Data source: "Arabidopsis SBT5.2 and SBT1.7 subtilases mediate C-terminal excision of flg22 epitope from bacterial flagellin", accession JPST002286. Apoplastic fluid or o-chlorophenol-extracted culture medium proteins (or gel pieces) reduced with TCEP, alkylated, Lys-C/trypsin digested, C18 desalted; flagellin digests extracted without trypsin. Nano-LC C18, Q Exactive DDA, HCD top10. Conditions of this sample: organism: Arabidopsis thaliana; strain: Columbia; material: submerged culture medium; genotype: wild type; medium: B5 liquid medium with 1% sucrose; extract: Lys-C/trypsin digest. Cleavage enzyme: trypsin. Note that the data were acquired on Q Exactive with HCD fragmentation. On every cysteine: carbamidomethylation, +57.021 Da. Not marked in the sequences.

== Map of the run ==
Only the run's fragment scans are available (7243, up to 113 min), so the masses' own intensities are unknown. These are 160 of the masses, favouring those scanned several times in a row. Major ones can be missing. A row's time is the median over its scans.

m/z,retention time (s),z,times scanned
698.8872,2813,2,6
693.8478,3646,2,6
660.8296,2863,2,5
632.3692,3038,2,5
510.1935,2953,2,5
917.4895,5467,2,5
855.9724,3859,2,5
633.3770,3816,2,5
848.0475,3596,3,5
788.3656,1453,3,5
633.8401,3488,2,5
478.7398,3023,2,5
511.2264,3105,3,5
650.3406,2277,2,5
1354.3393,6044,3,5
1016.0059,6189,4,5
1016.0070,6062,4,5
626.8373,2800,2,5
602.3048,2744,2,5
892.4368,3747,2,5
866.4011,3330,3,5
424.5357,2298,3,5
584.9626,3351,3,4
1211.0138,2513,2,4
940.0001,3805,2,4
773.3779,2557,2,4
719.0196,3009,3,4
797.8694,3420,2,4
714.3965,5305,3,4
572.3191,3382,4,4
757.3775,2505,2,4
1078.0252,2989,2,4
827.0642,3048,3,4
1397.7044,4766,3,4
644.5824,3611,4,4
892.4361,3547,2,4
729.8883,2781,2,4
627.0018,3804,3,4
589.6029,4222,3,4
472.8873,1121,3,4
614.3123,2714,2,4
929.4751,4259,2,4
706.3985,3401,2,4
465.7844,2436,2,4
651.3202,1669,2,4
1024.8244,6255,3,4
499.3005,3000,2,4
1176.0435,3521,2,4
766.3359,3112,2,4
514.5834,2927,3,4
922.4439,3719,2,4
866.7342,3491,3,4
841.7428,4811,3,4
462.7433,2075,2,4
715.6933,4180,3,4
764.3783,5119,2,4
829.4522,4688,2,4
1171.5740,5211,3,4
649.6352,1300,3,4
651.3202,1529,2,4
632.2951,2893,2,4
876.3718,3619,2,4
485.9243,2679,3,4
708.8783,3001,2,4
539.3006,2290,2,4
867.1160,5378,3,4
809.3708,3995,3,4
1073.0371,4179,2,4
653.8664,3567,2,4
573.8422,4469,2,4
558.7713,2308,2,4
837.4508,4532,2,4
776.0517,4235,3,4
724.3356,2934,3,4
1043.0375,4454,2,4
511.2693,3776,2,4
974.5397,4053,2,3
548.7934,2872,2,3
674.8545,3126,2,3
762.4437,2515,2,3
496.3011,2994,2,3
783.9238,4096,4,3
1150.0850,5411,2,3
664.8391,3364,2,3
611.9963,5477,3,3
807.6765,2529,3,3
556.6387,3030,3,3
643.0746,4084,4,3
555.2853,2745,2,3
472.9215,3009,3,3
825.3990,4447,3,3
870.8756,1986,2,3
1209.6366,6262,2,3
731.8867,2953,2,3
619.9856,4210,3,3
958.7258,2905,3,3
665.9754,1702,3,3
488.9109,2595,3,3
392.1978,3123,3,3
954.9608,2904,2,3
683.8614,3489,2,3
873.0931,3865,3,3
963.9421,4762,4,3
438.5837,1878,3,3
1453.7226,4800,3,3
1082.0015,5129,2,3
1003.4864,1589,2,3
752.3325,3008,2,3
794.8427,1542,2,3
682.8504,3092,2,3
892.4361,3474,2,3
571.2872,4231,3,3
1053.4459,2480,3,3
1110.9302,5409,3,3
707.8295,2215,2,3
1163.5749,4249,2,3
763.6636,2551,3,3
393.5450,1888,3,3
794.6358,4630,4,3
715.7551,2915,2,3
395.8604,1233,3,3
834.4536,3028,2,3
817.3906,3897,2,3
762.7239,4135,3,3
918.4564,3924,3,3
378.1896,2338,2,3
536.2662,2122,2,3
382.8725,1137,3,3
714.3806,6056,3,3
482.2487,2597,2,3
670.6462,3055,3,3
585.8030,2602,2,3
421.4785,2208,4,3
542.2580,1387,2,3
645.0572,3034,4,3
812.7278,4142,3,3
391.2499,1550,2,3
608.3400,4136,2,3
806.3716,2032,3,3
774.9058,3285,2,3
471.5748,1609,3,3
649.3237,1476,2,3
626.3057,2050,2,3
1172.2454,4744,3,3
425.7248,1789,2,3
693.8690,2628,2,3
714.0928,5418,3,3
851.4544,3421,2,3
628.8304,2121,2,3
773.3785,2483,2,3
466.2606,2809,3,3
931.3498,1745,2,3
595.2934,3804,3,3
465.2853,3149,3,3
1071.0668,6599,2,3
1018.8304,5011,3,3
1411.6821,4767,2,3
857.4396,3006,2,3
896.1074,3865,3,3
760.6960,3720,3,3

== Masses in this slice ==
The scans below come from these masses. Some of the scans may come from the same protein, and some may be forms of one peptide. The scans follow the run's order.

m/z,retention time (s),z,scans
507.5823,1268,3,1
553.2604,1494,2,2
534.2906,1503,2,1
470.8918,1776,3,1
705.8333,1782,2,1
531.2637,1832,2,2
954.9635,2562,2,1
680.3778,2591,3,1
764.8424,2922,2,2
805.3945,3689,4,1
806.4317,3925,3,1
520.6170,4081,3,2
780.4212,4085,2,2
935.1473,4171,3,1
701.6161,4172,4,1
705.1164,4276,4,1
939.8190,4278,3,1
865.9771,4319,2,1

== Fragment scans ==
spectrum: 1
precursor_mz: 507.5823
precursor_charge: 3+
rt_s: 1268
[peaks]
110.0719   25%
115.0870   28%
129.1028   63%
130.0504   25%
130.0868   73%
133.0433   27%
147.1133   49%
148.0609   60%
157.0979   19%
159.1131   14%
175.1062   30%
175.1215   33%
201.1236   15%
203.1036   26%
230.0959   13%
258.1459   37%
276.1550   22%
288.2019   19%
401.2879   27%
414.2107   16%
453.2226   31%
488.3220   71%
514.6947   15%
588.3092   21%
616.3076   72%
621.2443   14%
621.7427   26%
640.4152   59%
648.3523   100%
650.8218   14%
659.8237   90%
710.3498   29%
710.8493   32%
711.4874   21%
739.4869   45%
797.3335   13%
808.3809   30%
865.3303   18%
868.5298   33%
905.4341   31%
Proposed sequence: TTGRAEPCCSIIR
Estimated confidence: firm
Peak identities:
133.0433 → immonium C(cam)
175.1062 → a2
175.1215 → y1
201.1236 → int SI
203.1036 → b2
288.2019 → y2
401.2879 → y3
414.2107 → int GRAE
453.2226 → y7++
488.3220 → y4
588.3092 → a6
616.3076 → b6
648.3523 → y5
650.8218 → y11-H2O++
659.8237 → y11++
710.3498 → y12++
710.8493 → y12++ iso1
808.3809 → y6
905.4341 → y7

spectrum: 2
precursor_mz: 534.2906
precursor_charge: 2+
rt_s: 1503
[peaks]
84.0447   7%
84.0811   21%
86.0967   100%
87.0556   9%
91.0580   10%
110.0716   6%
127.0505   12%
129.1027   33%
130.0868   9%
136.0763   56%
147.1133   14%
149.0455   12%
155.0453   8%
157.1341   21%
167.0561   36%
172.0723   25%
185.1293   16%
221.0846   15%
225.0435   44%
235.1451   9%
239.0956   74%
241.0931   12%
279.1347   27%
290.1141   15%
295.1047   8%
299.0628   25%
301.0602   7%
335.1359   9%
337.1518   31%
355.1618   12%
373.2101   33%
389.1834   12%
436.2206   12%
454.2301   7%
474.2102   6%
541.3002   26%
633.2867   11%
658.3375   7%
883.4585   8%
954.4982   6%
Proposed sequence: IADNLPAPEK
Estimated confidence: firm
Peak identities:
84.0447 → immonium E-H2O
84.0811 → immonium K-NH3
86.0967 → immonium L/I
87.0556 → immonium N
129.1027 → y1-H2O
130.0868 → y1-NH3
147.1133 → y1
157.1341 → a2
185.1293 → b2
373.2101 → y3
541.3002 → y5
883.4585 → y8
954.4982 → y9

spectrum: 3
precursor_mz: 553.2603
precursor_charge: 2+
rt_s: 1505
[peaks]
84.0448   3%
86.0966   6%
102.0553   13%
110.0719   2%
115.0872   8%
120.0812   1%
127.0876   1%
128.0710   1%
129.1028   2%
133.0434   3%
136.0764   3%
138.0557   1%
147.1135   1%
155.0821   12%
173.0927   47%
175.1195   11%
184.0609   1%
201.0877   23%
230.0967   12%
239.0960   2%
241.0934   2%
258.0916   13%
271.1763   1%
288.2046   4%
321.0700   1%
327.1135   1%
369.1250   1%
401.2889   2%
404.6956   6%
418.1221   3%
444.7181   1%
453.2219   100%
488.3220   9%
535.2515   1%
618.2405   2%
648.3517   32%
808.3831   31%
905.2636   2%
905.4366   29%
Compared with scan 1, the neutral mass is about 415.22 Da lighter. Shared peaks include scan 1's y1, y2, y3, y4, y5, y6, y7 and y7++. Moved by the same mass: that scan's b6 to 201.0877 (b2 here).
Proposed sequence: AEPCCSIIR
Estimated confidence: firm
Peak identities:
84.0448 → immonium E-H2O
86.0966 → immonium L/I
102.0553 → immonium E
133.0434 → immonium C(cam)
173.0927 → a2
175.1195 → y1
201.0877 → b2
230.0967 → int PC-CO
258.0916 → int PC
271.1763 → y2-NH3
288.2046 → y2
321.0700 → int CC
401.2889 → y3
404.6956 → y6++
418.1221 → int PCC
453.2219 → y7++
488.3220 → y4
618.2405 → int PCCSI
648.3517 → y5
808.3831 → y6
905.4366 → y7

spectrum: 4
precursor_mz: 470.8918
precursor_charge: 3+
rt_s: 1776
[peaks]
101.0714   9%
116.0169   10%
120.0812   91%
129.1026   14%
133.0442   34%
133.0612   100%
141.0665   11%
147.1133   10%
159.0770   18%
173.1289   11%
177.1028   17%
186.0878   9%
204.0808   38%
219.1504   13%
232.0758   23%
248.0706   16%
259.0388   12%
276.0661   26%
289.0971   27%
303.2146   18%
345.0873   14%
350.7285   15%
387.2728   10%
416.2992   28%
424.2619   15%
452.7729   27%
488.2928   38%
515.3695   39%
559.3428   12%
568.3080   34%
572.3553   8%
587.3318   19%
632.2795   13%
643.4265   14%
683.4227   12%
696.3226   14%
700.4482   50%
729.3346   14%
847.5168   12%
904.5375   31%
Proposed sequence: DCCAGFGQVIRK
Estimated confidence: firm
Peak identities:
101.0714 → immonium Q
120.0812 → immonium F
129.1026 → y1-H2O
133.0442 → immonium C(cam)
147.1133 → y1
186.0878 → int GQ
204.0808 → int CA-CO
232.0758 → int CA
248.0706 → a2
276.0661 → b2
289.0971 → int CAG
303.2146 → y2
350.7285 → y6++
416.2992 → y3
424.2619 → y7++
452.7729 → y8++
488.2928 → y9++
515.3695 → y4
568.3080 → y10++
643.4265 → y5
683.4227 → y6-NH3
700.4482 → y6
847.5168 → y7
904.5375 → y8

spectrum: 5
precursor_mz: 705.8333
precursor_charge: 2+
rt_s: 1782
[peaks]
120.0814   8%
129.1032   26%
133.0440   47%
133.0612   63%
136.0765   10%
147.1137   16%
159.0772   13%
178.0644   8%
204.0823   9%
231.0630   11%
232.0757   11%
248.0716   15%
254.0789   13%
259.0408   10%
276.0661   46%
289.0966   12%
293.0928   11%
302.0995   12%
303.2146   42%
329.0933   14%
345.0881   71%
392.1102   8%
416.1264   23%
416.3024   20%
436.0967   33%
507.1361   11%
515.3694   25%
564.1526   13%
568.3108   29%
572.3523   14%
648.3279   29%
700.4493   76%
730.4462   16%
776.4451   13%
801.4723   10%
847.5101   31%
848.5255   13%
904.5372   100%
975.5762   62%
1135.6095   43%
The same neutral mass as scan 4, at another charge and at about the same time. The peaks in common include that scan's y1, y2, y3, y4, y6, y7, y8 and y10++.
Proposed sequence: DCCAGFGQVIRK
Estimated confidence: firm
Peak identities:
120.0814 → immonium F
129.1032 → y1-H2O
133.0440 → immonium C(cam)
147.1137 → y1
204.0823 → int CA-CO
232.0757 → int CA
248.0716 → a2
276.0661 → b2
289.0966 → int CAG
303.2146 → y2
392.1102 → int CCA
416.3024 → y3
436.0967 → b3
507.1361 → b4
515.3694 → y4
564.1526 → b5
568.3108 → y10++
648.3279 → y11++
700.4493 → y6
847.5101 → y7
904.5372 → y8
975.5762 → y9
1135.6095 → y10

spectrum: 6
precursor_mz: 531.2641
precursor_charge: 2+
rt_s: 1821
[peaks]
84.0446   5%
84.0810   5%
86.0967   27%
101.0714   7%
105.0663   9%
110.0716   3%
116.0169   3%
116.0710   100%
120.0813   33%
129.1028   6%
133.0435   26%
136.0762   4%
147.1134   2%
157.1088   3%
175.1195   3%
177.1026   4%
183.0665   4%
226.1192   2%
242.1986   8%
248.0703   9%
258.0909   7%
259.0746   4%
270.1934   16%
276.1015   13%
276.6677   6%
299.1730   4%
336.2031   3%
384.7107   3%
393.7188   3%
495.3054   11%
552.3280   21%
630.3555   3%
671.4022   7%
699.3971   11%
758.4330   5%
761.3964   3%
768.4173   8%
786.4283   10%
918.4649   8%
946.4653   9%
Proposed sequence: RIPQGFSCP
Estimated confidence: firm
Peak identities:
84.0446 → immonium Q-NH3
86.0967 → immonium L/I
101.0714 → immonium Q
116.0710 → y1
120.0813 → immonium F
133.0435 → immonium C(cam)
226.1192 → int PQ
242.1986 → a2
248.0703 → int SC
258.0909 → y2-H2O
270.1934 → b2
276.1015 → y2
276.6677 → b5++
384.7107 → b7-H2O++
393.7188 → b7++
495.3054 → b4
552.3280 → b5
671.4022 → a6
699.3971 → b6
758.4330 → a7
768.4173 → b7-H2O
786.4283 → b7
918.4649 → a8
946.4653 → b8

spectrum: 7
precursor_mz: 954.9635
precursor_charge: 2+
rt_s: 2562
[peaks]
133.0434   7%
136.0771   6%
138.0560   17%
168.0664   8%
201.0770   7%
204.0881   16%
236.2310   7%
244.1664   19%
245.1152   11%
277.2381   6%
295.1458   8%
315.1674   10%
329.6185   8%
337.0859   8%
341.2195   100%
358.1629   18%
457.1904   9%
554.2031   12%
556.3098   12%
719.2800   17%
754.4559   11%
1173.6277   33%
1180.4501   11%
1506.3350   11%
Proposed sequence: GVGTCNFGGAAYVVSQPPK
Estimated confidence: good
Peak identities:
133.0434 → immonium C(cam)
136.0771 → immonium Y
244.1664 → y2
315.1674 → b4
341.2195 → y3
457.1904 → b5-H2O
556.3098 → y5
719.2800 → b7-NH3
1173.6277 → y12

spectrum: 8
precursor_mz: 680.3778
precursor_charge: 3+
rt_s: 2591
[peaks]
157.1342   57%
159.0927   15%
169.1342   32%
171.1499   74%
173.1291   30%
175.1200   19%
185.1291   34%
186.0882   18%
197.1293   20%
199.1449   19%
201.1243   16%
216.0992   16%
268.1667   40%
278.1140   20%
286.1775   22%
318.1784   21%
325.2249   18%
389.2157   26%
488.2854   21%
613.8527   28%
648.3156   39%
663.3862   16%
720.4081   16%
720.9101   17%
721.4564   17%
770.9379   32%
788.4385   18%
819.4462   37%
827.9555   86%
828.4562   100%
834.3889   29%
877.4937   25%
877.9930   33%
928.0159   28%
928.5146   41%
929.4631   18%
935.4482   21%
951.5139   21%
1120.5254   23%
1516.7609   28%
Proposed sequence: VVPVKPSLVGQTWCVANGK
Estimated confidence: firm
Peak identities:
159.0927 → immonium W
171.1499 → a2
199.1449 → b2
318.1784 → y3
325.2249 → int PVK
389.2157 → y4
488.2854 → y5
648.3156 → y6
834.3889 → y7
935.4482 → y8
1120.5254 → y10
1516.7609 → y14

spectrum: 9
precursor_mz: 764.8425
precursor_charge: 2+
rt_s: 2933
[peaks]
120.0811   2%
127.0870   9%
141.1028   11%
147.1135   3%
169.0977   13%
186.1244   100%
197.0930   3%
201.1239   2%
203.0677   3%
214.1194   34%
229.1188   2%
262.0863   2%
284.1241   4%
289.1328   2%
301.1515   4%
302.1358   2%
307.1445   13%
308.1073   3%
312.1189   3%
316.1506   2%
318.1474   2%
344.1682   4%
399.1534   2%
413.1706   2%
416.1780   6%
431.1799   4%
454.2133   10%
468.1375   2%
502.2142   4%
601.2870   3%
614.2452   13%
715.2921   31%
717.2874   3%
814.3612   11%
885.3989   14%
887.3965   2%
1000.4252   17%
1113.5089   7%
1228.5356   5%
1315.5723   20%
Proposed sequence: NVSDLDAVTCFCK
Estimated confidence: firm
Peak identities:
120.0811 → immonium F
147.1135 → y1
186.1244 → a2
197.0930 → b2-NH3
201.1239 → int VT
203.0677 → int SD
214.1194 → b2
229.1188 → int DL
262.0863 → int TC
284.1241 → b3-NH3
289.1328 → y2-H2O
301.1515 → b3
302.1358 → int VSD
307.1445 → y2
308.1073 → int CF
316.1506 → int SDL
399.1534 → b4-NH3
416.1780 → b4
431.1799 → int SDLD
454.2133 → y3
468.1375 → int CFC
614.2452 → y4
715.2921 → y5
814.3612 → y6
885.3989 → y7
1000.4252 → y8
1113.5089 → y9
1228.5356 → y10
1315.5723 → y11

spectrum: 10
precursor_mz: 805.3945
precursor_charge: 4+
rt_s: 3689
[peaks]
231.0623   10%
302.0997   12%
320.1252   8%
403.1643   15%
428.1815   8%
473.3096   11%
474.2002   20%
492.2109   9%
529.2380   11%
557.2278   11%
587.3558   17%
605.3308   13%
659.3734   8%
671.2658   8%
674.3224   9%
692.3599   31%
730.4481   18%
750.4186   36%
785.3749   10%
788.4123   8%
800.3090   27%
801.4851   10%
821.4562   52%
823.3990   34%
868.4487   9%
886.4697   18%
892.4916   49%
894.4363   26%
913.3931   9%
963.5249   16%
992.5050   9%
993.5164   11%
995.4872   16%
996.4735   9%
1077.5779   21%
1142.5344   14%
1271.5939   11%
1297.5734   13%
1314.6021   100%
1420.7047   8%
Proposed sequence: LVVTETGWPSAGDENEIGAGSANAAAYNGGLVK
Estimated confidence: good
Peak identities:
302.0997 → int GDE
428.1815 → int PSAGD
473.3096 → y5
474.2002 → int ETGW
587.3558 → y6
750.4186 → y7
821.4562 → y8
868.4487 → b8-H2O
886.4697 → b8
892.4916 → y9
963.5249 → y10
1077.5779 → y11
1420.7047 → y16

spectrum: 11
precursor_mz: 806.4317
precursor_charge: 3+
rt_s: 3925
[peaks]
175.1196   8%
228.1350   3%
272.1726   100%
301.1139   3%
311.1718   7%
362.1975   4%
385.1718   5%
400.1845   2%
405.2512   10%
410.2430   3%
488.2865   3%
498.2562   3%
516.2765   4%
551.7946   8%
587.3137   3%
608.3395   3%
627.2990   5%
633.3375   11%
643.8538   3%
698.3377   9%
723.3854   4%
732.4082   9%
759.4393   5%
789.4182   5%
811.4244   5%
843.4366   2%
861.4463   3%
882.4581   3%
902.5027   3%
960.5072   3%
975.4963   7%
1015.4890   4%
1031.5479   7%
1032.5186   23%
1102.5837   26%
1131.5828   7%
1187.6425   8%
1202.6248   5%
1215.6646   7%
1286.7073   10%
Proposed sequence: KYIPATDIEAIAVGNEVFVDPR
Estimated confidence: firm
Peak identities:
175.1196 → y1
228.1350 → int AVG
272.1726 → y2
301.1139 → int GNE
385.1718 → int PATD
400.1845 → int VGNE
405.2512 → b3
498.2562 → int PATDI
516.2765 → b9++
551.7946 → b10++
608.3395 → b11++
627.2990 → int PATDIE
633.3375 → y5
643.8538 → b12++
732.4082 → y6
789.4182 → b7
843.4366 → b16++
861.4463 → y7
902.5027 → b8
975.4963 → y8
1015.4890 → y9-NH3
1031.5479 → b9
1032.5186 → y9
1102.5837 → b10
1131.5828 → y10
1202.6248 → y11
1215.6646 → b11
1286.7073 → b12

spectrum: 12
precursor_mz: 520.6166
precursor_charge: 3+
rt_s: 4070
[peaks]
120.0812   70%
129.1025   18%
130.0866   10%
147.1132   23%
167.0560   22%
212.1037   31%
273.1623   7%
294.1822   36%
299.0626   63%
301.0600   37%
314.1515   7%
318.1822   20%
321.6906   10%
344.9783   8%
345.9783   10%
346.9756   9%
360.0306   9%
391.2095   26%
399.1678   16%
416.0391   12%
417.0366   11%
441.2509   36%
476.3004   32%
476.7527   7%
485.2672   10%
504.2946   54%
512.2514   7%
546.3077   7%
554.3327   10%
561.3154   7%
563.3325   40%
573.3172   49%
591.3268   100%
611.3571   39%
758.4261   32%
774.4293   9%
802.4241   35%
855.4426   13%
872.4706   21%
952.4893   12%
Proposed sequence: RFSLSPNFGIFFK
Estimated confidence: firm
Peak identities:
120.0812 → immonium F
129.1025 → y1-H2O
130.0866 → y1-NH3
147.1132 → y1
212.1037 → int PN
294.1822 → y2
318.1822 → int FGI
391.2095 → b3
441.2509 → y3
476.3004 → a4
476.7527 → y8-NH3++
485.2672 → y8++
504.2946 → b4
554.3327 → y4
563.3325 → a5
573.3172 → b5-H2O
591.3268 → b5
611.3571 → y5
758.4261 → y6
774.4293 → a7
802.4241 → b7
855.4426 → y7-NH3
872.4706 → y7
952.4893 → y8-NH3

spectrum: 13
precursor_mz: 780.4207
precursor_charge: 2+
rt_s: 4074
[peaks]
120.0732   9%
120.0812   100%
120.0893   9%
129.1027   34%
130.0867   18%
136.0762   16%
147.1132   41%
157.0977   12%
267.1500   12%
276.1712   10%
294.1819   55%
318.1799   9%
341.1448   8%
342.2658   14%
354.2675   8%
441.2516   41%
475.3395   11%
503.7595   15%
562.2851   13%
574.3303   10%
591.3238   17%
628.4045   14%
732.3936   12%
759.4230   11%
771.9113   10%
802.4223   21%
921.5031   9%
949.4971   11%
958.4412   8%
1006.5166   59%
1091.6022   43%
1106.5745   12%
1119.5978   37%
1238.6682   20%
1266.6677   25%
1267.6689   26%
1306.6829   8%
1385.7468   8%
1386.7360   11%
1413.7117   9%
The same neutral mass as scan 12, at another charge and at about the same time. Shared peaks include scan 12's b5, b7, y1, y2 and y3.
Proposed sequence: RFSLSPNFGIFFK
Estimated confidence: firm
Peak identities:
120.0812 → immonium F
129.1027 → y1-H2O
130.0867 → y1-NH3
147.1132 → y1
276.1712 → y2-H2O
294.1819 → y2
318.1799 → int FGI
441.2516 → y3
503.7595 → b9++
591.3238 → b5
771.9113 → precursor-NH3++
802.4223 → b7
949.4971 → b8
1006.5166 → b9
1091.6022 → a10
1119.5978 → b10
1238.6682 → y11-H2O
1266.6677 → b11
1267.6689 → b11 iso1

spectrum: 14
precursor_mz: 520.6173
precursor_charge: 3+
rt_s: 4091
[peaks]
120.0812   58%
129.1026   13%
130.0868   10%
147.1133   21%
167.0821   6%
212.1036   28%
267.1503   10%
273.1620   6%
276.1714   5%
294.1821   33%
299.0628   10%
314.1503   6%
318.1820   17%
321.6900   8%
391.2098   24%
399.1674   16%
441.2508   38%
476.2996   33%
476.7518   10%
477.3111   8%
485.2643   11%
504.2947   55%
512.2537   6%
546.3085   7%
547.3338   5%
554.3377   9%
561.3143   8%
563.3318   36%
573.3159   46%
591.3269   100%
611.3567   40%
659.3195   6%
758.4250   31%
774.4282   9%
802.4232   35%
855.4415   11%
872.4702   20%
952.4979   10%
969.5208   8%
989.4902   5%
Same precursor as scan 12 and at about the same time. The peaks in common include scan 12's y1, y2, y3, y4, y5, y6, y7 and y8++.
Proposed sequence: RFSLSPNFGIFFK
Estimated confidence: firm
Peak identities:
120.0812 → immonium F
129.1026 → y1-H2O
130.0868 → y1-NH3
147.1133 → y1
212.1036 → int PN
276.1714 → y2-H2O
294.1821 → y2
318.1820 → int FGI
391.2098 → b3
441.2508 → y3
476.2996 → a4
476.7518 → y8-NH3++
485.2643 → y8++
504.2947 → b4
554.3377 → y4
563.3318 → a5
573.3159 → b5-H2O
591.3269 → b5
611.3567 → y5
758.4250 → y6
774.4282 → a7
802.4232 → b7
855.4415 → y7-NH3
872.4702 → y7
952.4979 → y8-NH3
969.5208 → y8
989.4902 → b9-NH3

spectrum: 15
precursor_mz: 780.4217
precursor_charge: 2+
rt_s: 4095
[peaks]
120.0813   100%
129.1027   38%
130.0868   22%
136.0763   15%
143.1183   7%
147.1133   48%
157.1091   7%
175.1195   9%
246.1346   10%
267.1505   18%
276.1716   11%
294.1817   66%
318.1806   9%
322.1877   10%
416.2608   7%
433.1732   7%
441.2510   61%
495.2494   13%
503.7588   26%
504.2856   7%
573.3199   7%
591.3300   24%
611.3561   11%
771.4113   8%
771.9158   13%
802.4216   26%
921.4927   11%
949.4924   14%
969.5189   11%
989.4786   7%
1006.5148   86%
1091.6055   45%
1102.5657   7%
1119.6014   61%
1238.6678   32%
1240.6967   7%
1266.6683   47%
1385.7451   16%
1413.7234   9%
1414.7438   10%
The same neutral mass as scan 12, in a different charge state and at about the same time. The peaks in common include scan 12's b5, b7, y1, y2, y3 and y5.
Proposed sequence: RFSLSPNFGIFFK
Estimated confidence: firm
Peak identities:
120.0813 → immonium F
129.1027 → y1-H2O
130.0868 → y1-NH3
147.1133 → y1
276.1716 → y2-H2O
294.1817 → y2
318.1806 → int FGI
441.2510 → y3
495.2494 → b9-NH3++
503.7588 → b9++
573.3199 → b5-H2O
591.3300 → b5
611.3561 → y5
771.4113 → precursor-H2O++
771.9158 → precursor-NH3++
802.4216 → b7
921.4927 → a8
949.4924 → b8
969.5189 → y8
989.4786 → b9-NH3
1006.5148 → b9
1091.6055 → a10
1102.5657 → b10-NH3
1119.6014 → b10
1238.6678 → y11-H2O
1266.6683 → b11
1385.7451 → y12-H2O
1413.7234 → b12

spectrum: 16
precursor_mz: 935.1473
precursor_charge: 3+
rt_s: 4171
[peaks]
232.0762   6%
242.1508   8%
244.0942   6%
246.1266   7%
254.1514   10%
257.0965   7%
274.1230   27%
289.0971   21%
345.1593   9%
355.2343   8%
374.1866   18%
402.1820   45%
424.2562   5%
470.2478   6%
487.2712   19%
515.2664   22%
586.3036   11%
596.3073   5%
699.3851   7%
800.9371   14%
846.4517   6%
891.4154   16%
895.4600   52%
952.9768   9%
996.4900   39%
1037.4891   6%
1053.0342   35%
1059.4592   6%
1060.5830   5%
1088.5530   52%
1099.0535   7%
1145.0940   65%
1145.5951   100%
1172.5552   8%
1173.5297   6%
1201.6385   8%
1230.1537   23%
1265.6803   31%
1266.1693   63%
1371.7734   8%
Proposed sequence: ICAGILAISDGLLTTGRAEPCCSIVR
Estimated confidence: good
Peak identities:
232.0762 → int CA
242.1508 → int AGI
246.1266 → a2
274.1230 → b2
289.0971 → int CAG
345.1593 → b3
355.2343 → int AGIL
374.1866 → a4
402.1820 → b4
487.2712 → a5
515.2664 → b5
699.3851 → b7
891.4154 → y7
895.4600 → y16++
952.9768 → y17++
996.4900 → y18++
1053.0342 → y19++
1088.5530 → y20++
1145.0940 → y21++
1145.5951 → y21++ iso1
1201.6385 → y22++
1230.1537 → y23++
1265.6803 → y24++

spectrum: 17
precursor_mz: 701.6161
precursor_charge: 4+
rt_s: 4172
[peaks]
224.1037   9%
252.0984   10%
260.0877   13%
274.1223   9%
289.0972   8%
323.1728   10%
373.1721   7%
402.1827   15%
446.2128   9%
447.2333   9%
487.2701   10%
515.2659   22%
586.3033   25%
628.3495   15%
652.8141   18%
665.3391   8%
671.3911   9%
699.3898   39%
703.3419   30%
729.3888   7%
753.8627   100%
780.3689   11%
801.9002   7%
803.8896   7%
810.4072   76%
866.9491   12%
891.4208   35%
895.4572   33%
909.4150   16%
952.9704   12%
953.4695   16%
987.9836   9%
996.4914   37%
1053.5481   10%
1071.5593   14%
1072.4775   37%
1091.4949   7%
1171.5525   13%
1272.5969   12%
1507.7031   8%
Same neutral mass as scan 16, in a different charge state and at about the same time. Recurring here: that scan's b2, b4, b5, b7, y7, y16++, y17++ and y18++.
Proposed sequence: ICAGILAISDGLLTTGRAEPCCSIVR
Estimated confidence: good
Peak identities:
260.0877 → int SDG
274.1223 → b2
289.0972 → int CAG
373.1721 → int ISDG
402.1827 → b4
446.2128 → y7++
487.2701 → a5
515.2659 → b5
628.3495 → b6
652.8141 → y11++
671.3911 → a7
699.3898 → b7
703.3419 → y12++
753.8627 → y13++
801.9002 → y14-NH3++
810.4072 → y14++
866.9491 → y15++
891.4208 → y7
895.4572 → y16++
952.9704 → y17++
953.4695 → y17++ iso1
987.9836 → y18-NH3++
996.4914 → y18++
1053.5481 → b11-H2O
1071.5593 → b11
1091.4949 → y9
Likely interfering peptide: NGPVEVSFTVYEDFAHYK/3 at m/z 701.33, with y3 447.2333, y5 665.3391, y6 780.3689, y7 909.4150, y8 1072.4775, y9 1171.5525, y10 1272.5969

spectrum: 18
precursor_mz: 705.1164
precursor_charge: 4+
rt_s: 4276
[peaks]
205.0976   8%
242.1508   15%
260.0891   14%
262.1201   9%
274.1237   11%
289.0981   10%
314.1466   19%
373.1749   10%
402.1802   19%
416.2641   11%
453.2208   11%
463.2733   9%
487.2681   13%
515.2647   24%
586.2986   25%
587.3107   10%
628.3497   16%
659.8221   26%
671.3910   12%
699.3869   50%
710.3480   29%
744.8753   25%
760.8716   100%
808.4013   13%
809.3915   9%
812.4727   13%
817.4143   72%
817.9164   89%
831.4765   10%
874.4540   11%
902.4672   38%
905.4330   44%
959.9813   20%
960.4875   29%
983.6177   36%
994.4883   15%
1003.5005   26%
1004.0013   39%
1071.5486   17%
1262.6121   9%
Compared with scan 1, this peptide measures about 1296.71 Da heavier. Recurring here: that scan's y7, y7++, y11++ and y12++.
Proposed sequence: ICAGILAISDGLLTTGRAEPCCSIIR
Estimated confidence: firm
Peak identities:
242.1508 → int AGI
260.0891 → int SDG
274.1237 → b2
289.0981 → int CAG
373.1749 → int ISDG
402.1802 → b4
453.2208 → y7++
487.2681 → a5
515.2647 → b5
628.3497 → b6
659.8221 → y11++
671.3910 → a7
699.3869 → b7
710.3480 → y12++
760.8716 → y13++
808.4013 → y14-H2O++
812.4727 → b8
817.4143 → y14++
817.9164 → y14++ iso1
902.4672 → y16++
905.4330 → y7
959.9813 → y17++
960.4875 → y17++ iso1
994.4883 → y18-H2O++
1003.5005 → y18++
1004.0013 → y18++ iso1
1071.5486 → b11

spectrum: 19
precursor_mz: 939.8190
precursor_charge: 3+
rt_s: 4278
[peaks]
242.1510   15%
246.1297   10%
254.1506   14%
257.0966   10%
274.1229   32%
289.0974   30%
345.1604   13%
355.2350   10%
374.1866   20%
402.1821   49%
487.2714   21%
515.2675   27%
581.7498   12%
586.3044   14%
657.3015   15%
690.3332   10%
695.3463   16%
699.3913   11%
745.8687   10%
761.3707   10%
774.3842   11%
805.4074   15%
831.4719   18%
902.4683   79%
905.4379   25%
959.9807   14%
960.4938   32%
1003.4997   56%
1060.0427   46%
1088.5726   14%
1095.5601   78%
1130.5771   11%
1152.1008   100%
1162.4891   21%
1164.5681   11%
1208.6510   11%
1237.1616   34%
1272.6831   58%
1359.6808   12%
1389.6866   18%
The same neutral mass as scan 18, at another charge and at about the same time. The peaks in common include scan 18's b2, b4, b5, b7, y7, y16++, y17++ and y18++.
Proposed sequence: ICAGILAISDGLLTTGRAEPCCSIIR
Estimated confidence: good
Peak identities:
242.1510 → int AGI
246.1297 → a2
274.1229 → b2
289.0974 → int CAG
345.1604 → b3
355.2350 → int AGIL
374.1866 → a4
402.1821 → b4
487.2714 → a5
515.2675 → b5
699.3913 → b7
902.4683 → y16++
905.4379 → y7
959.9807 → y17++
1003.4997 → y18++
1060.0427 → y19++
1095.5601 → y20++
1152.1008 → y21++
1208.6510 → y22++
1237.1616 → y23++
1272.6831 → y24++

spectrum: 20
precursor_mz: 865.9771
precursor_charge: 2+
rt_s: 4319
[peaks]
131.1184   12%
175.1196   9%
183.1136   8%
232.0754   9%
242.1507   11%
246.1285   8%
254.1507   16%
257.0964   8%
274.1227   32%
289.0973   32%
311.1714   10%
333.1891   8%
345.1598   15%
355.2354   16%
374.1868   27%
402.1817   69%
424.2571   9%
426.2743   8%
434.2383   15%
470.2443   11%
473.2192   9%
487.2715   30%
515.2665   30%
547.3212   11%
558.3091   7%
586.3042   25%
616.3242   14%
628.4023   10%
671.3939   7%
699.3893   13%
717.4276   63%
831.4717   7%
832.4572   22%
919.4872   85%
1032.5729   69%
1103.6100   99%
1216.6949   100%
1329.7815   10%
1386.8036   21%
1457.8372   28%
Against scan 16, the neutral mass is about 1072.48 Da lighter. Shared peaks include that scan's b2, b3, b4, b5 and b7.
Proposed sequence: ICAGILAISDGLLTTGR
Estimated confidence: firm
Peak identities:
175.1196 → y1
232.0754 → int CA
242.1507 → int AGI
246.1285 → a2
274.1227 → b2
289.0973 → int CAG
333.1891 → y3
345.1598 → b3
355.2354 → int AGIL
374.1868 → a4
402.1817 → b4
434.2383 → y4
487.2715 → a5
515.2665 → b5
547.3212 → y5
671.3939 → a7
699.3893 → b7
717.4276 → y7
832.4572 → y8
919.4872 → y9
1032.5729 → y10
1103.6100 → y11
1216.6949 → y12
1329.7815 → y13
1386.8036 → y14
1457.8372 → y15

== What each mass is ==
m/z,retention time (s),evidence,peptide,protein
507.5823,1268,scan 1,TTGRAEPCCSIIR,Extensin-like protein (Q9SUX2)
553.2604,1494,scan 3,AEPCCSIIR,Extensin-like protein (Q9SUX2)
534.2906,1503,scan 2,IADNLPAPEK,"glucan endo-1,3-beta-D-glucosidase (A0A7G2FMP1)"
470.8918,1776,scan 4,DCCAGFGQVIRK,LTPG6
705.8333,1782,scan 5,DCCAGFGQVIRK,LTPG6
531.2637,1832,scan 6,RIPQGFSCP,Extensin-like protein (Q9SUX2)
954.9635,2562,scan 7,GVGTCNFGGAAYVVSQPPK,"glucan endo-1,3-beta-D-glucosidase (A0A7G2FMP1)"
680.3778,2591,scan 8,VVPVKPSLVGQTWCVANGK,"glucan endo-1,3-beta-D-glucosidase (A0A7G2FMP1)"
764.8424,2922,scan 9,NVSDLDAVTCFCK,Extensin-like protein (Q9SUX2)
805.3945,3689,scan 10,LVVTETGWPSAGDENEIGAGSANAAAYNGGLVK,"glucan endo-1,3-beta-D-glucosidase (A0A7G2FMP1)"
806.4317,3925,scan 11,KYIPATDIEAIAVGNEVFVDPR,"glucan endo-1,3-beta-D-glucosidase (A0A7G2FMP1)"
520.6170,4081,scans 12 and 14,RFSLSPNFGIFFK,Extensin-like protein (Q9SUX2)
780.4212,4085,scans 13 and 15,RFSLSPNFGIFFK,Extensin-like protein (Q9SUX2)
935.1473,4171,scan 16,ICAGILAISDGLLTTGRAEPCCSIVR,Extensin-like protein (Q9SUX2)
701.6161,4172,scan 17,ICAGILAISDGLLTTGRAEPCCSIVR,Extensin-like protein (Q9SUX2)
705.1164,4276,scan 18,ICAGILAISDGLLTTGRAEPCCSIIR,Extensin-like protein (Q9SUX2)
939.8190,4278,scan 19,ICAGILAISDGLLTTGRAEPCCSIIR,Extensin-like protein (Q9SUX2)
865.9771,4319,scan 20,ICAGILAISDGLLTTGR,Extensin-like protein (Q9SUX2)

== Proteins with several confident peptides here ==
- Scans 1, 3, 6, 9, 12, 13, 14, 15, 16, 17, 18, 19 and 20: 8 peptides of Extensin-like protein (At4g22470, Q9SUX2, Arabidopsis thaliana). These scans cover residues 189-227, 233-245, 250-258 and 310-335 of its 379 residues.
- Scans 2, 7, 8, 10 and 11: 5 peptides of glucan endo-1,3-beta-D-glucosidase (At5g55180, A0A7G2FMP1, Arabidopsis thaliana). These scans cover residues 34-43, 105-126, 261-293, 360-378 and 432-450 of its 460 residues.